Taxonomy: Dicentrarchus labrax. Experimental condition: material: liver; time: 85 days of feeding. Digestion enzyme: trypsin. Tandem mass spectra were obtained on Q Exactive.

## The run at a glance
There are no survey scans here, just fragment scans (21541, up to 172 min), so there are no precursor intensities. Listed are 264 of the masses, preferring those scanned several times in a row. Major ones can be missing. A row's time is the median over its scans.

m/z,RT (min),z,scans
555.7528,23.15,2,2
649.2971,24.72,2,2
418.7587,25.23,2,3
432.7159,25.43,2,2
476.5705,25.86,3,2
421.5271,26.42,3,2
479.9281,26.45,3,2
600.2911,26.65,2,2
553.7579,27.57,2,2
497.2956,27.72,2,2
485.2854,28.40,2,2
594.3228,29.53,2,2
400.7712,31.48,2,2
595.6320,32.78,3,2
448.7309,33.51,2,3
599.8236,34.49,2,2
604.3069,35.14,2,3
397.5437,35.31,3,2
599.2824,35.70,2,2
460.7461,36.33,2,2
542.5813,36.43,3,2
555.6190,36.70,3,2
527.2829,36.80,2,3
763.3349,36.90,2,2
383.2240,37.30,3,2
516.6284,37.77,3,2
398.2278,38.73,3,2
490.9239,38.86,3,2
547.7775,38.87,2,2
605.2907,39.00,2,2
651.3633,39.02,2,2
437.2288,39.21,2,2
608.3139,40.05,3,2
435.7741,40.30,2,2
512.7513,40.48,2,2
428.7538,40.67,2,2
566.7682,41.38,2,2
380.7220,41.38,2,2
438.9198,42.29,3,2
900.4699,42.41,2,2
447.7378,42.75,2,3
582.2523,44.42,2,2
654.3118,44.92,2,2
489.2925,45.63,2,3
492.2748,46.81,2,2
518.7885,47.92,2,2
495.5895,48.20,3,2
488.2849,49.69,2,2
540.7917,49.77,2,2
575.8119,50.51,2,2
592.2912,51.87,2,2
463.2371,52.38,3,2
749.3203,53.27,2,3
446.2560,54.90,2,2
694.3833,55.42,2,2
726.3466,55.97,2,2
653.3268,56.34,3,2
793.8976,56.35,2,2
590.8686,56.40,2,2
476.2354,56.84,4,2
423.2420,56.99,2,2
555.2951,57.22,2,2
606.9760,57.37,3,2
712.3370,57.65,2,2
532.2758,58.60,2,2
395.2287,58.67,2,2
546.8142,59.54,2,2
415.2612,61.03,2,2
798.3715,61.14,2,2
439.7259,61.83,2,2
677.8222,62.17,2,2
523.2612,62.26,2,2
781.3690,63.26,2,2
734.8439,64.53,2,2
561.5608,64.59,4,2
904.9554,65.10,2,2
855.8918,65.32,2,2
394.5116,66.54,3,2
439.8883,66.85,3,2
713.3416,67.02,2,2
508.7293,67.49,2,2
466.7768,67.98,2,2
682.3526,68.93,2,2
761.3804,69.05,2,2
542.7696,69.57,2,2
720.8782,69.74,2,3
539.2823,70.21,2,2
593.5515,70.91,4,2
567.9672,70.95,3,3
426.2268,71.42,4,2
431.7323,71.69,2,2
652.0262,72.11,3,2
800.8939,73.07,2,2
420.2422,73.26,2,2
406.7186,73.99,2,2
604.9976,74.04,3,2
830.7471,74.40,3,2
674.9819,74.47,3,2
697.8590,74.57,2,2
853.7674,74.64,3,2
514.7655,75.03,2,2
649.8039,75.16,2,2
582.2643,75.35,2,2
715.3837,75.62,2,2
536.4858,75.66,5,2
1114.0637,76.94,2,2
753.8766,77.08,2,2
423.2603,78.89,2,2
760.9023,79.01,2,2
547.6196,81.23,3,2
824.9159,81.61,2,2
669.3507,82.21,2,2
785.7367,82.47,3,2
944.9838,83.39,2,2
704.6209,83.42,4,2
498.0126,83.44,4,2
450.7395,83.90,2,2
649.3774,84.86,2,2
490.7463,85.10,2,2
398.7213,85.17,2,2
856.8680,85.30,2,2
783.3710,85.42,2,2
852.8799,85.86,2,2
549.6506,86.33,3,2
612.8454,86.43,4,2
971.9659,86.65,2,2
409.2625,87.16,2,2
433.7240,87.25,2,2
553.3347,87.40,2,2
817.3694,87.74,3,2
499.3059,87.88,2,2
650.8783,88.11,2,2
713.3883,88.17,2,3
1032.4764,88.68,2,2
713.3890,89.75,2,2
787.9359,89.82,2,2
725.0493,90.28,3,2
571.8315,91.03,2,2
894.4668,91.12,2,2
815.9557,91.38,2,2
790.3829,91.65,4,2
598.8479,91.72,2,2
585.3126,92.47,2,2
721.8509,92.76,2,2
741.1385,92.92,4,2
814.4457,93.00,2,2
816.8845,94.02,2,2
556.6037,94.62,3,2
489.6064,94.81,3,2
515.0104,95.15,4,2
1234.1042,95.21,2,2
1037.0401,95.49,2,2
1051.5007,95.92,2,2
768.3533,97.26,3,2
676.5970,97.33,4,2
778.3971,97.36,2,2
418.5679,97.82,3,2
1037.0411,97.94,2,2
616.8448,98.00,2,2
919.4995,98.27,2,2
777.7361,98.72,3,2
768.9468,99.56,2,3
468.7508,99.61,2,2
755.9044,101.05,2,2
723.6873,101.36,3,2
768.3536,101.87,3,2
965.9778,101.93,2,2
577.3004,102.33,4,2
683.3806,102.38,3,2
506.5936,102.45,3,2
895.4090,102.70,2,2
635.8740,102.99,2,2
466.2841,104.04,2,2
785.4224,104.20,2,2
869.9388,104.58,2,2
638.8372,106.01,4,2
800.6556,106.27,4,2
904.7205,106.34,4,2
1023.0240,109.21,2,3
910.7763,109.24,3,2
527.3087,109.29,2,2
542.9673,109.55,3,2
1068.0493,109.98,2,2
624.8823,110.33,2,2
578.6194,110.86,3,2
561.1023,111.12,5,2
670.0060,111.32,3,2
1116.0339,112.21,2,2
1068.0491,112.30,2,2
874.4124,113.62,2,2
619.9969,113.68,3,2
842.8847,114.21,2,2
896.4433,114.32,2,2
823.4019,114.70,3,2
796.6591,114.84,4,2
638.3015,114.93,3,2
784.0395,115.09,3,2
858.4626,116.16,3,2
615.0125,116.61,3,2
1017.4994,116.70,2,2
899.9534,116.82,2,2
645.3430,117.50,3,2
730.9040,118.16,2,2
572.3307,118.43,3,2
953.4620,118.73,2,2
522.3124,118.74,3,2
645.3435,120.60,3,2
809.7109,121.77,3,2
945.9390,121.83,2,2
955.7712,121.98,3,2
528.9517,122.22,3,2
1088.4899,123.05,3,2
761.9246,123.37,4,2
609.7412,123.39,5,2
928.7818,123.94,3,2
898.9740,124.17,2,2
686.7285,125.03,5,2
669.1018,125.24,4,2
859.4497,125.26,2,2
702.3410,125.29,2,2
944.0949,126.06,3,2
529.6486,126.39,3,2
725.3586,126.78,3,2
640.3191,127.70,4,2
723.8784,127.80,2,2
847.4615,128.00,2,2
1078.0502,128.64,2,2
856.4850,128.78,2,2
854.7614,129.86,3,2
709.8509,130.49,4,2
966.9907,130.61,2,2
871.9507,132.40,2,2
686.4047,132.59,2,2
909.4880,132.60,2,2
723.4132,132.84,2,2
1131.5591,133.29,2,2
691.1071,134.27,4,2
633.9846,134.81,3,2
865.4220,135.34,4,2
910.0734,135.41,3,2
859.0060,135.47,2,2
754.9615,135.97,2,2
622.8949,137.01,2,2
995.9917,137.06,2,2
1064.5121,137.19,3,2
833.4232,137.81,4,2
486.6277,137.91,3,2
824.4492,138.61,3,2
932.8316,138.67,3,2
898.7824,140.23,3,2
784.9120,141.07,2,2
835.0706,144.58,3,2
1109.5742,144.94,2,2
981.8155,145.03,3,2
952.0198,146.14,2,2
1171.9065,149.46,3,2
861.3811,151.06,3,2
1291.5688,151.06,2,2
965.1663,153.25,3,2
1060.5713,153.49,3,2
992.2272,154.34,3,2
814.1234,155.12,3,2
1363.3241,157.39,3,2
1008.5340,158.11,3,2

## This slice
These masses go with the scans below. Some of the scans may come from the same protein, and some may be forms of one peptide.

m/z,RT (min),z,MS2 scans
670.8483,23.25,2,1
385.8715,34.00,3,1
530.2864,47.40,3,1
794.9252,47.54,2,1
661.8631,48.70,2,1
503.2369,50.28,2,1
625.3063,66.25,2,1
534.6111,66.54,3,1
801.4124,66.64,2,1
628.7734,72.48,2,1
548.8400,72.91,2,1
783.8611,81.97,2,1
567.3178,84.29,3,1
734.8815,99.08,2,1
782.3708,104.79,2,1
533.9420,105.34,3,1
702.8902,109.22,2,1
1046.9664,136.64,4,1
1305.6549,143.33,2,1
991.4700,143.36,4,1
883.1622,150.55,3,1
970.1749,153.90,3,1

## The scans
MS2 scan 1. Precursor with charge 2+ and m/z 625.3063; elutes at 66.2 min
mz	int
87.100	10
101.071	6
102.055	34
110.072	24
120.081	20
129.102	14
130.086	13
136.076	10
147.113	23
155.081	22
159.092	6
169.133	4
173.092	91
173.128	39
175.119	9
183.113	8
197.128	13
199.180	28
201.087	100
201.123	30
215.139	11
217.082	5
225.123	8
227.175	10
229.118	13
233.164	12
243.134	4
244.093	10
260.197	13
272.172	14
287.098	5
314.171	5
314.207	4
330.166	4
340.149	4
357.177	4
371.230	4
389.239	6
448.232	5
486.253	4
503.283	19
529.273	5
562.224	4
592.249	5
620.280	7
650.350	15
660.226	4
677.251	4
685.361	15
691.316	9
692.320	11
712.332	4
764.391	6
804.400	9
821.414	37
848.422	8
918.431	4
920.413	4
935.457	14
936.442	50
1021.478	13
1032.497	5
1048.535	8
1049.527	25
Interpretation: AELDGNFNELK
ID confidence: 99%
Protein: UDP-glucuronosyltransferase (LOC127365858, A0A8C4HYC9)
Peak annotations: 201.087: b2+ | 173.092: a2+ | 936.442: y8+ | 821.414: y7+ | 102.055: immonium E | 201.123: int LD-CO | 1049.527: y9+ | 147.113: y1+ | 120.081: immonium F | 503.283: y4+ | 650.350: y5+ | 129.102: y1-H2O+ | 130.086: y1-NH3+ | 260.197: y2+ | 229.118: int LD | 215.139: int EL-CO | 244.093: int NE | 225.123: int EL-H2O | 764.391: y6+ | 389.239: y3+ | 314.171: b3+ | 287.098: int DGN | 1032.497: y9-NH3+ | 371.230: y3-H2O+ | 918.431: y8-H2O+ | 243.134: int EL | 357.177: int NEL | 486.253: y4-NH3+
Another precursor seems to contribute: LLSEIVEQC(+57.02)R (2+), giving 175.119: y1+ | 227.175: b2+ | 314.207: b3+ | 592.249: y4+ | 691.316: y5+ | 804.400: y6+

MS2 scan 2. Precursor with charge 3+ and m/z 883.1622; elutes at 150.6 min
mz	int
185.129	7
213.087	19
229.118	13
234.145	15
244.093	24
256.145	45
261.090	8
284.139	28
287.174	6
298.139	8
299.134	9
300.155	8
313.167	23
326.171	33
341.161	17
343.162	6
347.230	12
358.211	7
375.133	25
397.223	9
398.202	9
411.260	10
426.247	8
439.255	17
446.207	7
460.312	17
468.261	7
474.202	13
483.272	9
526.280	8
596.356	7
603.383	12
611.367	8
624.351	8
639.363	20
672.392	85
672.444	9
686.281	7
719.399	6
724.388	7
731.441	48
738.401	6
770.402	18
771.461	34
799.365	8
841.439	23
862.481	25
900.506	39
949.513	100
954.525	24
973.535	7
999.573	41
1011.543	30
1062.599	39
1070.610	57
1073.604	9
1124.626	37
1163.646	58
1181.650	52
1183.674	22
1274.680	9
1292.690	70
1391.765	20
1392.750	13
Interpretation: FGLAHLMALGLGPWLAVEVPDLISK
ID confidence: 99%
Protein: Ubiquitin-fold modifier-conjugating enzyme 1 (ufc1, A0A8P4K7S6)
Peak annotations: 672.392: y6+ | 1163.646: b12-H2O+ | 1070.610: y10+ | 1181.650: b12+ | 256.145: int PW-CO | 999.573: y9+ | 900.506: y8+ | 1124.626: b11+ | 771.461: y7+ | 326.171: int EVP | 1011.543: b10+ | 284.139: int PW | 954.525: b9+ | 841.439: b8+ | 639.363: b6+ | 213.087: int PD | 770.402: b7+ | 439.255: int PDLI | 341.161: int GPW | 460.312: y4+ | 234.145: y2+ | 229.118: int VE | 347.230: y3+ | 397.223: int PWL | 300.155: int AVE | 611.367: a6+ | 526.280: b5+ | 468.261: int PWLA | 185.129: int LA

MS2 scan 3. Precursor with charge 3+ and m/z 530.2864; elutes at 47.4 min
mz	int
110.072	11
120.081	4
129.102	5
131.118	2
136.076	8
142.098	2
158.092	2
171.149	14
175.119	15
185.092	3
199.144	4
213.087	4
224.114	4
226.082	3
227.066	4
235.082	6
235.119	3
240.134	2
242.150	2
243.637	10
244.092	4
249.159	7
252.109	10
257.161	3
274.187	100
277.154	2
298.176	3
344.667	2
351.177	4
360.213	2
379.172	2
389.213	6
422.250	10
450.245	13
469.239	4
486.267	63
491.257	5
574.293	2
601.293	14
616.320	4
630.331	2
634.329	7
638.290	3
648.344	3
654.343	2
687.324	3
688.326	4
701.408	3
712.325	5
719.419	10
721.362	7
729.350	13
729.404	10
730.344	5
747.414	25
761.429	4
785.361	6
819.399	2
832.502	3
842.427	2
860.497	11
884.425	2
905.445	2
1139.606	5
Interpretation: VVNHPSLLQDPDVR
ID confidence: 99%
Protein: Sorting nexin-1 (snx1a, A0A8C4IS51)
Peak annotations: 274.187: y2+ | 486.267: y4+ | 747.414: b7+ | 175.119: y1+ | 601.293: y5+ | 171.149: a2+ | 729.350: y6+ | 450.245: b4+ | 110.072: immonium H | 860.497: b8+ | 719.419: a7+ | 422.250: a4+ | 243.637: y4++ | 729.404: b7-H2O+ | 252.109: int NH | 634.329: b6+ | 389.213: y3+ | 712.325: y6-NH3+ | 1139.606: y10+ | 351.177: int VNH | 616.320: b6-H2O+ | 213.087: int DP | 224.114: int NH-CO | 199.144: b2+ | 244.092: int QD | 469.239: y4-NH3+ | 185.092: int PS | 257.161: y2-NH3+ | 298.176: int PSL | 832.502: a8+ | 235.119: int HP | 654.343: int PSLLQD | 158.092: y1-NH3+ | 242.150: int LQ | 842.427: y7+

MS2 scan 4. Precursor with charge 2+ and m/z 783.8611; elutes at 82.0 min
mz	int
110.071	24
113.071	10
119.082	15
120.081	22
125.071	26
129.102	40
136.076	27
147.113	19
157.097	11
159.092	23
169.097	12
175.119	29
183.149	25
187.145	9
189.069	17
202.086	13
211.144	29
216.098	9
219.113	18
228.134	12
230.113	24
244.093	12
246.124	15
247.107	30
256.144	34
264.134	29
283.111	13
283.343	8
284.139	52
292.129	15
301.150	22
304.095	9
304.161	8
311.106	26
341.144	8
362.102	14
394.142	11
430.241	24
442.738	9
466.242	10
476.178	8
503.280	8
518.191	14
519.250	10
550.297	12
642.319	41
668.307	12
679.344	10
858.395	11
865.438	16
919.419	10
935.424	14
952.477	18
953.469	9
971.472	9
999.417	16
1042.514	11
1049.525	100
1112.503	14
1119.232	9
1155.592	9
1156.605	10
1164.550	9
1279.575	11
Interpretation: VGMDDPSSVEFVER
ID confidence: 99%
Protein: a variant or close relative of Sorting nexin-1 (snx1a, A0A8C4IS51)
Peak annotations: 1049.525: y9+ | 129.102: a2+ | 175.119: y1+ | 120.081: immonium F | 952.477: y8+ | 999.417: b10-H2O+ | 865.438: y7+ | 362.102: int MDD | 518.191: b5+ | 550.297: y4+ | 1279.575: y11+ | 157.097: b2+ | 679.344: y5+ | 304.095: int GMD | 1164.550: y10+ | 304.161: y2+

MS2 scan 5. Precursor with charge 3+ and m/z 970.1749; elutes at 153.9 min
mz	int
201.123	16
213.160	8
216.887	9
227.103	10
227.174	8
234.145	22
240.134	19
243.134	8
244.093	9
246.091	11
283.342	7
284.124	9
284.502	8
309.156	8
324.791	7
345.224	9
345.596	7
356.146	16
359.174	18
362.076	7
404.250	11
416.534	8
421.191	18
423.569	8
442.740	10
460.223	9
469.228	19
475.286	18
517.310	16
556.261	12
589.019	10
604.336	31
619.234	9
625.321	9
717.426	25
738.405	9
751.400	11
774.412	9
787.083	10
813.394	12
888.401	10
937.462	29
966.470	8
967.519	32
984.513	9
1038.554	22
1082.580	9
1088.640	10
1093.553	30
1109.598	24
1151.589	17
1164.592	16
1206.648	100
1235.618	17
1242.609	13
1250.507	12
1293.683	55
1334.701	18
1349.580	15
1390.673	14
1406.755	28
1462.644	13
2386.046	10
Interpretation: LGVPEEISSAVC(+57.02)FLLSPAASYISGATLR
ID confidence: 90%
Protein: Peroxisomal trans-2-enoyl-CoA reductase (A0A8C4II00)
Peak annotations: 1206.648: y12+ | 1293.683: y13+ | 967.519: y9+ | 604.336: y6+ | 1406.755: y14+ | 717.426: y7+ | 1109.598: y11+ | 1038.554: y10+ | 469.228: int PEEI | 240.134: int PAA | 421.191: int C(+57.02)FL | 356.146: int PEE | 517.310: y5+ | 1242.609: b12+ | 556.261: int PEEIS | 738.405: b7+ | 625.321: b6+ | 1082.580: b11+

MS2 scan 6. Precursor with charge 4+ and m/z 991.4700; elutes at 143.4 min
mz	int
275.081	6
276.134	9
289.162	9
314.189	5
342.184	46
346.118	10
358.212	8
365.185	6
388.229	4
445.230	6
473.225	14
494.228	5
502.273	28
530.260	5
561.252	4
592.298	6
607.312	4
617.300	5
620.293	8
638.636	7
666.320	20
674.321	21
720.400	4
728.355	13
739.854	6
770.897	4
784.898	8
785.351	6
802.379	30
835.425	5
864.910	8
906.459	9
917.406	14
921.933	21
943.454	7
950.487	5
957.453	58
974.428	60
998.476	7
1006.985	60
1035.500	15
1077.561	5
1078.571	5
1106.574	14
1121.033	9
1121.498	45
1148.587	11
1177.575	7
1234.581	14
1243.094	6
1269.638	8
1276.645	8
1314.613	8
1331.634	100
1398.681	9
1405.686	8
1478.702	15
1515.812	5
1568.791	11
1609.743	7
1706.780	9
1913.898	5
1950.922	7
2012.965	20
Interpretation: VFITHGGTHGVYEGIC(+57.02)NAVPMLMFPLFGDQGDNVNR
ID confidence: 90%
Protein: UDP-glucuronosyltransferase (LOC127365858, A0A8C4HYC9)
Peak annotations: 1331.634: y12+ | 974.428: y9+ | 1006.985: b19++ | 957.453: b18++ | 342.184: int PML | 1121.498: y10+ | 802.379: y7+ | 502.273: y4+ | 674.321: y6+ | 921.933: b17++ | 2012.965: b19+ | 666.320: y12++ | 1478.702: y13+ | 1106.574: b11+ | 473.225: int PMLM | 917.406: y8+ | 1234.581: y11+ | 728.355: b14++ | 1568.791: b15+ | 346.118: int C(+57.02)NA | 289.162: y2+ | 1121.033: b21++ | 1398.681: b13+ | 784.898: b15++ | 620.293: int PMLMF | 358.212: int FPL | 1269.638: b12+ | 864.910: b16++ | 1314.613: y12-NH3+ | 1950.922: y17+ | 638.636: b18+++ | 1177.575: b22++ | 998.476: b19-NH3++ | 1609.743: y14+ | 739.854: y13++ | 275.081: int C(+57.02)N | 785.351: y7-NH3+ | 1243.094: b23++ | 950.487: b9+ | 617.300: y5+ | 530.260: int PLFGD | 1913.898: b18+ | 388.229: y3+ | 561.252: y10++

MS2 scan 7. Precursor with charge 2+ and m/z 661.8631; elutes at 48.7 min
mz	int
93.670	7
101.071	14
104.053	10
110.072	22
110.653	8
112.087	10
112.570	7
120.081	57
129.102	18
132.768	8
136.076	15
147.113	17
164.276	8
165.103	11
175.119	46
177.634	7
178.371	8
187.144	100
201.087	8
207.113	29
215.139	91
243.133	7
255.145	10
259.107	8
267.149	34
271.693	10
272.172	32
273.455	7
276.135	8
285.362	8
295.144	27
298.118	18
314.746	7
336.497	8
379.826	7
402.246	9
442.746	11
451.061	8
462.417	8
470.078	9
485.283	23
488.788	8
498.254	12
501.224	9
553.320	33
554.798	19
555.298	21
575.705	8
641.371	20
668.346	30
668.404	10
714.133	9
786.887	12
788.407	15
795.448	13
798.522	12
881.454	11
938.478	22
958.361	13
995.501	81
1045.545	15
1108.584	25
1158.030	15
Interpretation: TLLGGGGVDGAIHR
ID confidence: 99%
Protein: Mono-ADP ribosylhydrolase 1 (macrod1, A0A8P4FWG8)
Peak annotations: 187.144: a2+ | 215.139: b2+ | 995.501: y11+ | 175.119: y1+ | 553.320: y5+ | 668.346: y6+ | 1108.584: y12+ | 938.478: y10+ | 110.072: immonium H | 555.298: y12++ isotope | 554.798: y12++ | 498.254: y11++ | 881.454: y9+ | 112.087: immonium R-NH3

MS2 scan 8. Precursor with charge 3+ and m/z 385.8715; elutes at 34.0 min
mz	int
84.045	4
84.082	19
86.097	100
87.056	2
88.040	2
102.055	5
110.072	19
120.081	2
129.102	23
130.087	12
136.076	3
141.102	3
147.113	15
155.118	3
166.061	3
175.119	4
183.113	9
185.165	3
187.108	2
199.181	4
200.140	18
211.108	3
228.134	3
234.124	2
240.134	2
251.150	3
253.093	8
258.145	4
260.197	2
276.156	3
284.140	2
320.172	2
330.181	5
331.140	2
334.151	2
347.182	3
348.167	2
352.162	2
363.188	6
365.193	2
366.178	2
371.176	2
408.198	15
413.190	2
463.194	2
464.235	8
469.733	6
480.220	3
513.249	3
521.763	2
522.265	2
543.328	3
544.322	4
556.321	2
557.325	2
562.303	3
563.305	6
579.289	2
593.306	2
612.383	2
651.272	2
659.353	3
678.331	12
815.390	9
Interpretation: LNIHDVTSEK
ID confidence: 99%
Protein: UDP-glucuronosyltransferase (LOC127365858, A0A8C4HYC9)
Peak annotations: 86.097: immonium L/I | 129.102: y1-H2O+ | 110.072: immonium H | 84.082: immonium K-NH3 | 200.140: a2+ | 408.198: y7++ | 147.113: y1+ | 130.087: y1-NH3+ | 678.331: y6+ | 815.390: y7+ | 464.235: y4+ | 253.093: int HD | 363.188: y3+ | 563.305: y5+ | 102.055: immonium E | 258.145: y2-H2O+ | 84.045: immonium E-H2O | 228.134: b2+ | 480.220: int NIHD | 513.249: y9-NH3++ | 251.150: int IH | 211.108: b2-NH3+ | 276.156: y2+ | 366.178: int IHD | 352.162: int HDV | 365.193: int NIH | 88.040: immonium D | 593.306: b5+ | 522.265: y9++ isotope | 521.763: y9++ | 87.056: immonium N

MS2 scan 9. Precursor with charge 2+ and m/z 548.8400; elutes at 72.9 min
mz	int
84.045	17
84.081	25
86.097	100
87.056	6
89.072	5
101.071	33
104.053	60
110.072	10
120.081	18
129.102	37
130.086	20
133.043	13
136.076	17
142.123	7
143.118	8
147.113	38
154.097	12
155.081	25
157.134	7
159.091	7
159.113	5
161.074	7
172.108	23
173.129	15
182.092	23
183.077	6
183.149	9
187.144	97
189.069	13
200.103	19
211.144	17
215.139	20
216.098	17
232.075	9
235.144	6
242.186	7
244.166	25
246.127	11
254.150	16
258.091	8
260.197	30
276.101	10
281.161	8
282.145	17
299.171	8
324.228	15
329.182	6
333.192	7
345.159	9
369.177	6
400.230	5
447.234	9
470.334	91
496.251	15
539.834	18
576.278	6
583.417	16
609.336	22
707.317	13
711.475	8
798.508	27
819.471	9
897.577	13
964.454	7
Interpretation: QAVSQIPLLK
ID confidence: 99%
Protein: Ubiquitin-fold modifier-conjugating enzyme 1 (ufc1, A0A8P4K7S6)
Peak annotations: 86.097: immonium L/I | 470.334: y4+ | 147.113: y1+ | 129.102: y1-H2O+ | 101.071: a1+ | 260.197: y2+ | 798.508: y7+ | 84.081: immonium K-NH3 | 182.092: b2-H2O+ | 172.108: a2+ | 609.336: b6-H2O+ | 130.086: y1-NH3+ | 200.103: b2+ | 539.834: p-H2O++ | 84.045: immonium Q-NH3 | 216.098: int SQ | 211.144: int IP | 282.145: b3-NH3+ | 583.417: y5+ | 496.251: b5-H2O+ | 324.228: int IPL | 897.577: y8+ | 183.149: int IP-CO | 819.471: b8-H2O+ | 281.161: b3-H2O+ | 711.475: y6+ | 299.171: b3+ | 242.186: y2-H2O+ | 369.177: b4-NH3+ | 183.077: b2-NH3+ | 329.182: int SQI

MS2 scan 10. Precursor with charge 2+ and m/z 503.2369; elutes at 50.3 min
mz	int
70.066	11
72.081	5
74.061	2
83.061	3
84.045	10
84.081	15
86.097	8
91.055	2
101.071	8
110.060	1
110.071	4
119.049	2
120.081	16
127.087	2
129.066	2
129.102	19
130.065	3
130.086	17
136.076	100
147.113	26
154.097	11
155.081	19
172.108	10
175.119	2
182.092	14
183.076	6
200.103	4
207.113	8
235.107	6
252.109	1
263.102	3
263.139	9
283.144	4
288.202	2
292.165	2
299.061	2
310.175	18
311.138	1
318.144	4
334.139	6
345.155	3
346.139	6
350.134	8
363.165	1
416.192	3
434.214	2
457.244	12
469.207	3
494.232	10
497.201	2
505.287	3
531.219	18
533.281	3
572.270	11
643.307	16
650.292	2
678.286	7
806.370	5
Interpretation: QAYADFYK
ID confidence: 99%
Protein: Cytochrome c oxidase subunit 6C (LOC127372514, A0A8P4GF47)
Peak annotations: 136.076: immonium Y | 147.113: y1+ | 129.102: y1-H2O+ | 531.219: b5-H2O+ | 310.175: y2+ | 130.086: y1-NH3+ | 643.307: y5+ | 120.081: immonium F | 84.081: immonium K-NH3 | 182.092: b2-H2O+ | 457.244: y3+ | 572.270: y4+ | 494.232: p-H2O++ | 84.045: immonium Q-NH3 | 172.108: a2+ | 350.134: int YAD | 207.113: int AY-CO | 101.071: a1+ | 678.286: b6-H2O+ | 183.076: b2-NH3+ | 346.139: b3-NH3+ | 334.139: int ADF | 235.107: int AY | 806.370: y6+ | 200.103: b2+ | 283.144: int FY-CO | 345.155: b3-H2O+ | 416.192: b4-H2O+ | 263.102: int DF | 292.165: y2-H2O+ | 497.201: int YADF | 363.165: b3+ | 311.138: int FY

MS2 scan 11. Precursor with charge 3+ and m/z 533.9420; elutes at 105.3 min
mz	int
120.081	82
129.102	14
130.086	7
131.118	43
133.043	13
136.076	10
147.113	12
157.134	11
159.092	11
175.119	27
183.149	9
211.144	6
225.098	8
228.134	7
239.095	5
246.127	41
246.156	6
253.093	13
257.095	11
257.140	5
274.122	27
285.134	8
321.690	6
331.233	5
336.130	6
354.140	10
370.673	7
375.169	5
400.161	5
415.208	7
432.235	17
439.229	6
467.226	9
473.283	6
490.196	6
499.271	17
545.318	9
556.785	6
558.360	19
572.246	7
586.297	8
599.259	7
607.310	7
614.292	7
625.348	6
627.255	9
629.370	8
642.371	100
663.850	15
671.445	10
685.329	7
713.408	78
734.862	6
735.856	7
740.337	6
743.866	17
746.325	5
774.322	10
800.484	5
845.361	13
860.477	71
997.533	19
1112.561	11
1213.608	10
Interpretation: IC(+57.02)LTDHFAPLWAR
ID confidence: 99%
Protein: Ubiquitin-fold modifier-conjugating enzyme 1 (ufc1, A0A8P4K7S6)
Peak annotations: 642.371: y5+ | 120.081: immonium F | 713.408: y6+ | 860.477: y7+ | 246.127: a2+ | 175.119: y1+ | 274.122: b2+ | 997.533: y8+ | 432.235: y3+ | 499.271: y8++ | 743.866: y12++ | 663.850: y11++ | 133.043: immonium C(cam) | 253.093: int DH | 159.092: immonium W | 1112.561: y9+ | 354.140: int TDH | 1213.608: y10+ | 183.149: int PL-CO | 467.226: int LTDH | 545.318: y4+ | 285.134: int HF | 225.098: int DH-CO | 370.673: b6++ | 415.208: y3-NH3+ | 607.310: y10++ | 625.348: y5-NH3+ | 490.196: int C(+57.02)LTD | 321.690: y5++ | 211.144: int PL | 740.337: b6+ | 734.862: y12-H2O++ | 246.156: y2+ | 556.785: y9++ | 336.130: int TDH-H2O | 257.140: int HF-CO | 375.169: int C(+57.02)LT | 400.161: int DHF

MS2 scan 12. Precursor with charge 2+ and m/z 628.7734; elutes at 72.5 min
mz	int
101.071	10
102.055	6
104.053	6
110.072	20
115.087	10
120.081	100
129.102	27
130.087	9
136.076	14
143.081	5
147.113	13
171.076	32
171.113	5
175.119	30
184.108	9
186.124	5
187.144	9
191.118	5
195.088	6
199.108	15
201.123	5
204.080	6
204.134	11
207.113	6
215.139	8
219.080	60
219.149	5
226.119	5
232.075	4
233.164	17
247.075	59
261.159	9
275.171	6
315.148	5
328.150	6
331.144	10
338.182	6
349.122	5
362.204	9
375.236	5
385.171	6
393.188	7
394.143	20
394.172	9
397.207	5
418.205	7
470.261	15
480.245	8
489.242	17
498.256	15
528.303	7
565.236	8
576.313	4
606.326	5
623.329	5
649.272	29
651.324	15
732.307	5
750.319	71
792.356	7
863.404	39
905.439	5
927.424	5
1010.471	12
Interpretation: DMFLTC(+57.02)AQDR
ID confidence: 99%
Protein: Echinoderm microtubule-associated protein-like 4 (LOC127361214, A0A8P4GBP2)
Peak annotations: 120.081: immonium F | 750.319: y6+ | 219.080: a2+ | 247.075: b2+ | 863.404: y7+ | 175.119: y1+ | 649.272: y5+ | 394.143: b3+ | 233.164: int FL-CO | 489.242: y4+ | 1010.471: y8+ | 101.071: immonium Q | 187.144: int LT-CO | 261.159: int FL | 215.139: int LT | 418.205: y3+ | 204.080: int C(+57.02)A-CO | 104.053: immonium M | 732.307: y6-H2O+ | 232.075: int C(+57.02)A
Another precursor seems to contribute: REAFFPFSAGK (2+), giving 147.113: y1+ | 204.134: y2+ | 275.171: y3+ | 362.204: y4+ | 606.326: y6+ | 651.324: b5+

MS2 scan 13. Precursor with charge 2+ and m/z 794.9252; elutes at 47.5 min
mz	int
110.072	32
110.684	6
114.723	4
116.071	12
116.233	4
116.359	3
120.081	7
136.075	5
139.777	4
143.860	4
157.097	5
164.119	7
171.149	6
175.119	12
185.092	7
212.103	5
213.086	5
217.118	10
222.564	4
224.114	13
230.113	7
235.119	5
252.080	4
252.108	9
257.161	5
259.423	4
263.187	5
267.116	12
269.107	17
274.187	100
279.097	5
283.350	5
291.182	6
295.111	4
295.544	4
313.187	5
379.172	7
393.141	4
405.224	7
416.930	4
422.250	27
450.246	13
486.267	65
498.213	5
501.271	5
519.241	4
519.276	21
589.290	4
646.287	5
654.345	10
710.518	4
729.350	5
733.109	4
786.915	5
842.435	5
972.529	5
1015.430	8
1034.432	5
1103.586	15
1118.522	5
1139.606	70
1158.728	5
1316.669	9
The same neutral mass as scan 3, at another charge and at about the same time. Recurring here: scan 3's b4+, y1+, y2+, y4+, y6+, y7+ and y10+.
Interpretation: VVNHPSLLQDPDVR
ID confidence: 99%
Protein: Sorting nexin-1 (snx1a, A0A8C4IS51)
Peak annotations: 274.187: y2+ | 1139.606: y10+ | 486.267: y4+ | 110.072: immonium H | 422.250: a4+ | 1103.586: b10+ | 450.246: b4+ | 224.114: int NH-CO | 175.119: y1+ | 654.345: int PSLLQD | 252.108: int NH | 185.092: int PS | 171.149: a2+ | 729.350: y6+ | 235.119: int HP | 842.435: y7+ | 313.187: b3+ | 213.086: int DP | 157.097: int PS-CO | 257.161: y2-NH3+

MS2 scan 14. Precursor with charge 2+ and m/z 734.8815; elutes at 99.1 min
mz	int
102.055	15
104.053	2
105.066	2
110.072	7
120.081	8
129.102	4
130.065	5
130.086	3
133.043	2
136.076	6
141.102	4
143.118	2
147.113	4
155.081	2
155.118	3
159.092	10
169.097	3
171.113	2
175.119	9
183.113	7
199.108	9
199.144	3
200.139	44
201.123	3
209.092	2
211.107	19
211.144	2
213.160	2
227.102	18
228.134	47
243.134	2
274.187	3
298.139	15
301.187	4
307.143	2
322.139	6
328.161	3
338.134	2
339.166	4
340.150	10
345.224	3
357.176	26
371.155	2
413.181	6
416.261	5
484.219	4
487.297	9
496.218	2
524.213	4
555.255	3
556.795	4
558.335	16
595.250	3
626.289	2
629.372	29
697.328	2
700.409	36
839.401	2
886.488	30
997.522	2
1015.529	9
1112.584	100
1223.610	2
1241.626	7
Interpretation: NLEPEWAAAAAAVR
ID confidence: 99%
Protein: Protein disulfide-isomerase A6 (pdia6, A0A8P4GEN7)
Peak annotations: 1112.584: y11+ | 228.134: b2+ | 200.139: a2+ | 700.409: y8+ | 886.488: y9+ | 629.372: y7+ | 357.176: b3+ | 211.107: b2-NH3+ | 227.102: int EP | 558.335: y6+ | 102.055: immonium E | 340.150: b3-NH3+ | 159.092: immonium W | 175.119: y1+ | 199.108: int EP-CO | 1015.529: y10+ | 487.297: y5+ | 1241.626: y12+ | 413.181: int PEW | 416.261: y4+ | 556.795: y11++ | 484.219: int PEWA | 339.166: b3-H2O+ | 555.255: int PEWAA | 274.187: y2+ | 345.224: y3+ | 209.092: int EP-H2O | 1223.610: y12-H2O+ | 626.289: int PEWAAA | 171.113: int AV | 143.118: int AV-CO | 243.134: int LE | 997.522: y10-H2O+

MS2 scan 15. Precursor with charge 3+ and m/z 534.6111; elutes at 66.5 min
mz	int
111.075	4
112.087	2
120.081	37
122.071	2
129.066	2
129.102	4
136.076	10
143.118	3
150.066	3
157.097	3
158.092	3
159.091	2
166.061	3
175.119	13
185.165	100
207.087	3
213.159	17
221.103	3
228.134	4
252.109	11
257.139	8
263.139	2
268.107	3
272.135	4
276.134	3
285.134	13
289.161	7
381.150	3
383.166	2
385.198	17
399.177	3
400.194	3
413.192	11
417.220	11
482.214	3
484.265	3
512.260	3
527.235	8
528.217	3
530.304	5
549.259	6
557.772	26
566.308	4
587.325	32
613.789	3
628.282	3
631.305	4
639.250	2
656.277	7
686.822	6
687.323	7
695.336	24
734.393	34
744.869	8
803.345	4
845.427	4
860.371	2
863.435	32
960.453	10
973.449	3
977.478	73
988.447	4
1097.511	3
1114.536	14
Interpretation: LVGAFHNEFGLQNR
ID confidence: 99%
Protein: Nipsnap homolog 3A (NIPSNAP3B, A0A8P4KEW4)
Peak annotations: 185.165: a2+ | 977.478: y8+ | 120.081: immonium F | 734.393: y6+ | 863.435: y7+ | 587.325: y5+ | 557.772: y9++ | 695.336: y12++ | 213.159: b2+ | 1114.536: y9+ | 285.134: int FH | 175.119: y1+ | 252.109: int HN | 413.192: int GAFH | 417.220: y3+ | 960.453: y8-NH3+ | 257.139: y4-NH3++ | 744.869: y13++ | 289.161: y2+ | 687.323: y12-NH3++ isotope | 686.822: y12-NH3++ | 549.259: y9-NH3++ | 530.304: y4+ | 631.305: y10++ | 228.134: int VGA | 845.427: y7-H2O+ | 272.135: y2-NH3+ | 129.102: int VG-CO | 381.150: int HNE | 528.217: int FHNE | 400.194: y3-NH3+ | 157.097: int VG | 158.092: y1-NH3+ | 276.134: int GAF | 399.177: int FHN | 1097.511: y9-NH3+ | 112.087: immonium R-NH3 | 129.066: int GA

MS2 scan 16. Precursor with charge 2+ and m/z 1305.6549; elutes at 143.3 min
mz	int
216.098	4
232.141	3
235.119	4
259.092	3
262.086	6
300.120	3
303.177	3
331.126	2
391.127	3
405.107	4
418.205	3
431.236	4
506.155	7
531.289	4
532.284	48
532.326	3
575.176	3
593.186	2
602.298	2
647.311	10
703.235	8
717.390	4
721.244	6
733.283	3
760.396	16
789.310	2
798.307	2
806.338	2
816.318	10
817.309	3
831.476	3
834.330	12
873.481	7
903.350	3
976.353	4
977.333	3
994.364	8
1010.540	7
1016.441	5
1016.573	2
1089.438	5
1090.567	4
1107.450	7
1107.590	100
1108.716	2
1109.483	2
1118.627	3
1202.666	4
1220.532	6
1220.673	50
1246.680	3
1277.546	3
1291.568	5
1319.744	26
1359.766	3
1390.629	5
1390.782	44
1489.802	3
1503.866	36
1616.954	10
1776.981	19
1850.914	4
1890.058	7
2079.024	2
Interpretation: TC(+57.02)EDSQLC(+57.02)IIAVLPHILDTGAAGR
ID confidence: 99%
Protein: Protein disulfide-isomerase A6 (pdia6, A0A8P4GEN7)
Peak annotations: 1107.590: y11+ | 1220.673: y12+ | 532.284: y6+ | 1390.782: y14+ | 1503.866: y15+ | 1319.744: y13+ | 1776.981: y17+ | 760.396: y8+ | 834.330: b7+ | 1616.954: y16+ | 647.311: y7+ | 816.318: b7-H2O+ | 703.235: b6-H2O+ | 994.364: b8+ | 873.481: y9+ | 1010.540: y10+ | 1890.058: y18+ | 506.155: b4+ | 1107.450: b9+ | 721.244: b6+ | 262.086: b2+ | 1220.532: b10+ | 1390.629: b12+ | 1089.438: b9-H2O+ | 1291.568: b11+ | 431.236: y5+ | 405.107: int C(+57.02)ED | 1090.567: y11-NH3+ | 1202.666: y12-H2O+ | 235.119: int PH | 1850.914: b16+ | 976.353: b8-H2O+ | 216.098: int SQ | 817.309: b7-NH3+ | 303.177: y3+ | 391.127: b3+ | 575.176: b5-H2O+ | 977.333: b8-NH3+ | 232.141: y2+ | 331.126: int DSQ | 593.186: b5+ | 806.338: a7+ | 2079.024: b18+

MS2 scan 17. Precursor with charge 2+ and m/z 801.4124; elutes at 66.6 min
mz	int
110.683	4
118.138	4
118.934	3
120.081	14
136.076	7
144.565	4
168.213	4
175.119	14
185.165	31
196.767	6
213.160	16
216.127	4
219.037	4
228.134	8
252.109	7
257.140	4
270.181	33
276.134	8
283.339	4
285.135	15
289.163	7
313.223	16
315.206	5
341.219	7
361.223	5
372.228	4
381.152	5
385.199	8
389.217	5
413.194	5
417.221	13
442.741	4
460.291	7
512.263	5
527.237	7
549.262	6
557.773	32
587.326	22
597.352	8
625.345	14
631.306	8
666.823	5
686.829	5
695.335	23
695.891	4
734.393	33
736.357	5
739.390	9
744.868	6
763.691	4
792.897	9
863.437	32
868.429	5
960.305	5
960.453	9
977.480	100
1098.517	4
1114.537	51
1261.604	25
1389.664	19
The same neutral mass as scan 15, at another charge and at about the same time. The peaks in common include scan 15's y6+, y7+, y8+, y9+, y9++, y10++, y12++ and y13++.
Interpretation: LVGAFHNEFGLQNR
ID confidence: 99%
Protein: Nipsnap homolog 3A (NIPSNAP3B, A0A8P4KEW4)
Peak annotations: 977.480: y8+ | 1114.537: y9+ | 270.181: b3+ | 734.393: y6+ | 863.437: y7+ | 557.773: y9++ | 185.165: a2+ | 1261.604: y10+ | 695.335: y12++ | 587.326: y5+ | 1389.664: y12+ | 313.223: a4+ | 213.160: b2+ | 285.135: int FH | 175.119: y1+ | 120.081: immonium F | 625.345: b6+ | 417.221: y3+ | 960.453: y8-NH3+ | 739.390: b7+ | 792.897: p-NH3++ | 228.134: int VGA | 597.352: a6+ | 631.306: y10++ | 276.134: int GAF | 341.219: b4+ | 252.109: int HN | 289.163: y2+ | 744.868: y13++ | 549.262: y9-NH3++ | 413.194: int GAFH | 666.823: y11++ | 381.152: int HNE | 736.357: y13-NH3++ | 868.429: b8+ | 686.829: y12-NH3++ | 257.140: int FH-CO

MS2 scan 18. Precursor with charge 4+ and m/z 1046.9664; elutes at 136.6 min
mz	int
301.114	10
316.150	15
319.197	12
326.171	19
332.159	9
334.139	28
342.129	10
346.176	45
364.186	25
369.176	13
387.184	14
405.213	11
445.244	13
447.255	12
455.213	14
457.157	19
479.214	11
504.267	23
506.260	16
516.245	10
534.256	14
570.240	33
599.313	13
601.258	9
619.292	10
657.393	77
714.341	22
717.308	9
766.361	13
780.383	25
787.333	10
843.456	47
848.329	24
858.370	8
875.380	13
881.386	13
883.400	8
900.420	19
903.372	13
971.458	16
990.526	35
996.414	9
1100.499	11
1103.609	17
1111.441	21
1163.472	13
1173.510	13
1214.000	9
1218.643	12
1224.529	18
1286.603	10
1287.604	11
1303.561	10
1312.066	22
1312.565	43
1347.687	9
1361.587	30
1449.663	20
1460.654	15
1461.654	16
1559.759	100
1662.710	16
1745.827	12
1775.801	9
Interpretation: IYSVEAWDGKDGQLPVEEDYDLSDVHLDDDFDKDEL
ID confidence: 90%
Protein: Protein disulfide-isomerase A6 (pdia6, A0A8P4GEN7)
Peak annotations: 346.176: b3-H2O+ | 1312.565: y22++ isotope | 570.240: int PVEED | 1361.587: y11+ | 364.186: b3+ | 504.267: y4+ | 1312.066: y22++ | 1111.441: y9+ | 1449.663: b13+ | 326.171: int PVE | 1224.529: y10+ | 1461.654: y12+ isotope | 1662.710: y14+ | 316.150: int SVE | 1460.654: y12+ | 387.184: int SVEA | 455.213: int PVEE | 445.244: b4-H2O+ | 766.361: y6+ | 881.386: y7+ | 479.214: int YSVE | 619.292: y5+ | 301.114: int DGQ | 1775.801: y15+ | 996.414: y8+ | 1214.000: y20++

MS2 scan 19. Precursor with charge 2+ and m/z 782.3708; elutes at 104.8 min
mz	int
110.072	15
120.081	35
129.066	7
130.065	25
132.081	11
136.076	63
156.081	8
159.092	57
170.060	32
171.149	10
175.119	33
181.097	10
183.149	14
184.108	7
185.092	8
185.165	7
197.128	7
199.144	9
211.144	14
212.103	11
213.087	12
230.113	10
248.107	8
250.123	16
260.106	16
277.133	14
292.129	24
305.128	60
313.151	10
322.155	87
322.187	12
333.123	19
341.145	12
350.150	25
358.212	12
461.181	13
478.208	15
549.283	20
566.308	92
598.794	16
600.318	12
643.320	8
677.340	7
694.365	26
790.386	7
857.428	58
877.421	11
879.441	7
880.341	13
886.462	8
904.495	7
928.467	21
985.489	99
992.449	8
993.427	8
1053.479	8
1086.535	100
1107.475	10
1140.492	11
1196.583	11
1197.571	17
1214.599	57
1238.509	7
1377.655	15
Interpretation: WYQTGAYQPFFR
ID confidence: 99%
Protein: Neutral alpha-glucosidase AB (ganabb, A0A8P4GE01)
Peak annotations: 1086.535: y9+ | 985.489: y8+ | 566.308: y4+ | 322.155: a2+ | 136.076: immonium Y | 857.428: y6+ | 159.092: immonium W | 1214.599: y10+ | 120.081: immonium F | 175.119: y1+ | 694.365: y5+ | 350.150: b2+ | 292.129: int YQ | 928.467: y7+ | 549.283: y4-NH3+ | 1197.571: y10-NH3+ | 598.794: y10-H2O++ | 1377.655: y11+ | 478.208: b3+ | 461.181: b3-NH3+ | 322.187: y2+ | 1196.583: y10-H2O+ | 212.103: int QT-H2O | 230.113: int QT | 129.066: int GA | 677.340: y5-NH3+

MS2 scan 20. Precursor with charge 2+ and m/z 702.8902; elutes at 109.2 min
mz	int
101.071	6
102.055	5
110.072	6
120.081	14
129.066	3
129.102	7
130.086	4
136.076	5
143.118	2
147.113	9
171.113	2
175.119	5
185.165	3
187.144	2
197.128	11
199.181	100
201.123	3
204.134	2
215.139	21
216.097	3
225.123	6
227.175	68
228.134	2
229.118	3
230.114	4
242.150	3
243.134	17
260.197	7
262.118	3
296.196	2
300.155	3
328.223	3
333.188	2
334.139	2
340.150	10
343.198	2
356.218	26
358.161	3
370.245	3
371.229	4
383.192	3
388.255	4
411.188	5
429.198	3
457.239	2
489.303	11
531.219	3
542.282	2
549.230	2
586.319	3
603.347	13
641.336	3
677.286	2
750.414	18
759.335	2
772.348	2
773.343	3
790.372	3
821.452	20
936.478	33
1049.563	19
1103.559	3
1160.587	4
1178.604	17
Interpretation: LLEIDAFNTQLK
ID confidence: 99%
Protein: Intersectin-1 (itsn1, A0A8C4GZX9)
Peak annotations: 199.181: a2+ | 227.175: b2+ | 936.478: y8+ | 356.218: b3+ | 215.139: int LE-CO | 821.452: y7+ | 1049.563: y9+ | 750.414: y6+ | 1178.604: y10+ | 243.134: int LE | 120.081: immonium F | 603.347: y5+ | 489.303: y4+ | 340.150: int EID-H2O | 147.113: y1+ | 260.197: y2+ | 129.102: y1-H2O+ | 225.123: int LE-H2O | 101.071: immonium Q | 102.055: immonium E | 388.255: y3+ | 371.229: y3-NH3+ | 130.086: y1-NH3+ | 230.114: int TQ | 1160.587: y10-H2O+ | 370.245: y3-H2O+ | 300.155: int IDA | 216.097: int NT | 262.118: int FN | 328.223: a3+ | 242.150: int QL | 586.319: y5-NH3+ | 229.118: int ID | 201.123: int ID-CO | 429.198: int EIDA | 358.161: int EID | 334.139: int DAF | 343.198: int TQL | 457.239: int NTQL

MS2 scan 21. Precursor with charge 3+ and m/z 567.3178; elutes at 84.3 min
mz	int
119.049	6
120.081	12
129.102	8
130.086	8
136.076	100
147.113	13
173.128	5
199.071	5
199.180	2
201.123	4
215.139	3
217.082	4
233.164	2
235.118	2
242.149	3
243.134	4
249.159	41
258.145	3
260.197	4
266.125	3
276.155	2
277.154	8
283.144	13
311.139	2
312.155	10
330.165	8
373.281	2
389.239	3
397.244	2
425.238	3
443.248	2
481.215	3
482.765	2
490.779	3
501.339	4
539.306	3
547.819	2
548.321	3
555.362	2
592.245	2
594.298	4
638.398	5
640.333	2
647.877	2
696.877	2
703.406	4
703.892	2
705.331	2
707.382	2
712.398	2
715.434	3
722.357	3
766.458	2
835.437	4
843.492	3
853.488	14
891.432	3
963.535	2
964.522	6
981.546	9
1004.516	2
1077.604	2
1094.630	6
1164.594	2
Interpretation: YLESLLQSQHQLIK
ID confidence: 99%
Protein: Sorting nexin-1 (snx1a, A0A8C4IS51)
Peak annotations: 136.076: immonium Y | 249.159: a2+ | 853.488: y7+ | 147.113: y1+ | 312.155: int LES-H2O | 981.546: y8+ | 277.154: b2+ | 330.165: int LES | 130.086: y1-NH3+ | 129.102: y1-H2O+ | 964.522: y8-NH3+ | 1094.630: y9+ | 173.128: int SL-CO | 638.398: y5+ | 199.071: int ES-H2O | 260.197: y2+ | 243.134: int LE | 201.123: int SL | 501.339: y4+ | 217.082: int ES | 539.306: y9-NH3++ | 215.139: int LE-CO | 481.215: int QSQH | 242.149: int LQ | 266.125: int QH | 548.321: y9++ isotope | 712.398: y12++ | 547.819: y9++ | 647.877: y11++ | 373.281: y3+ | 482.765: y8-NH3++ | 963.535: y8-H2O+ | 766.458: y6+ | 1077.604: y9-NH3+ | 443.248: int LESL

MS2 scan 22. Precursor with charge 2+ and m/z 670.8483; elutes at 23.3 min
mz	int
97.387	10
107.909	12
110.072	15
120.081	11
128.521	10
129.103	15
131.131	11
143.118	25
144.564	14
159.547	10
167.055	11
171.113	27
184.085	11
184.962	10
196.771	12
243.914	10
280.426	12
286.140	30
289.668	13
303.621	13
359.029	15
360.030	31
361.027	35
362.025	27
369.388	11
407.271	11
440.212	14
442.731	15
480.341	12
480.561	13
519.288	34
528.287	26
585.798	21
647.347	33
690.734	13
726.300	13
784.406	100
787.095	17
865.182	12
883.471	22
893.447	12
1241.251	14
Interpretation: AVDATVHQAVSSR
ID confidence: 99%
Protein: Protein disulfide-isomerase A6 (pdia6, A0A8P4GEN7)
Peak annotations: 784.406: y7+ | 519.288: y5+ | 647.347: y6+ | 286.140: b3+ | 171.113: b2+ | 528.287: y10++ | 143.118: a2+ | 883.471: y8+ | 585.798: y11++ | 110.072: immonium H | 440.212: b5-H2O+ | 893.447: b9+

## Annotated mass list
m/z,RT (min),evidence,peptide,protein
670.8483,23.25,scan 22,AVDATVHQAVSSR,pdia6
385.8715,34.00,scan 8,LNIHDVTSEK,UDP-glucuronosyltransferase (A0A8C4HYC9)
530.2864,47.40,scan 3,VVNHPSLLQDPDVR,snx1a
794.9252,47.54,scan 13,VVNHPSLLQDPDVR,snx1a
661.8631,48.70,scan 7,TLLGGGGVDGAIHR,macrod1
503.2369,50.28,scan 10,QAYADFYK,Cytochrome c oxidase subunit 6C (A0A8P4GF47)
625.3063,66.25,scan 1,AELDGNFNELK,UDP-glucuronosyltransferase (A0A8C4HYC9)
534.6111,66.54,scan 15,LVGAFHNEFGLQNR,NIPSNAP3B
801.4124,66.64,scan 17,LVGAFHNEFGLQNR,NIPSNAP3B
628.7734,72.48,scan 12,DMFLTC(+57.02)AQDR,Echinoderm microtubule-associated protein-like 4 (A0A8P4GBP2)
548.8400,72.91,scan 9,QAVSQIPLLK,ufc1
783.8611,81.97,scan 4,VGMDDPSSVEFVER,a variant or close relative of snx1a
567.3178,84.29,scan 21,YLESLLQSQHQLIK,snx1a
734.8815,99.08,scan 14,NLEPEWAAAAAAVR,pdia6
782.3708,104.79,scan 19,WYQTGAYQPFFR,ganabb
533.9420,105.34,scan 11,IC(+57.02)LTDHFAPLWAR,ufc1
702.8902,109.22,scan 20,LLEIDAFNTQLK,itsn1
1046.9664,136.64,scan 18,IYSVEAWDGKDGQLPVEEDYDLSDVHLDDDFDKDEL,pdia6
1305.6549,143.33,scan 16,TC(+57.02)EDSQLC(+57.02)IIAVLPHILDTGAAGR,pdia6
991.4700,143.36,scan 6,VFITHGGTHGVYEGIC(+57.02)NAVPMLMFPLFGDQGDNVNR,UDP-glucuronosyltransferase (A0A8C4HYC9)
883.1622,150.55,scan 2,FGLAHLMALGLGPWLAVEVPDLISK,ufc1
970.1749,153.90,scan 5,LGVPEEISSAVC(+57.02)FLLSPAASYISGATLR,Peroxisomal trans-2-enoyl-CoA reductase (A0A8C4II00)

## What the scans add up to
- Scans 1, 6 and 8: 3 peptides of UDP-glucuronosyltransferase (LOC127365858, A0A8C4HYC9). These scans cover residues 85-95, 367-402 and 412-421 of its 528 residues.
- Scans 2, 9 and 11: 3 peptides of Ubiquitin-fold modifier-conjugating enzyme 1 (ufc1, A0A8P4K7S6). These scans cover residues 8-17, 115-127 and 132-156 of its 171 residues.
- Scans 3, 4, 13 and 21: 3 peptides of Sorting nexin-1 (snx1a, A0A8C4IS51) or of its close relatives.
- Scans 14, 16, 18 and 22: 4 peptides of Protein disulfide-isomerase A6 (pdia6, A0A8P4GEN7). These scans cover residues 204-217, 228-240, 299-322 and 415-450 of its 450 residues.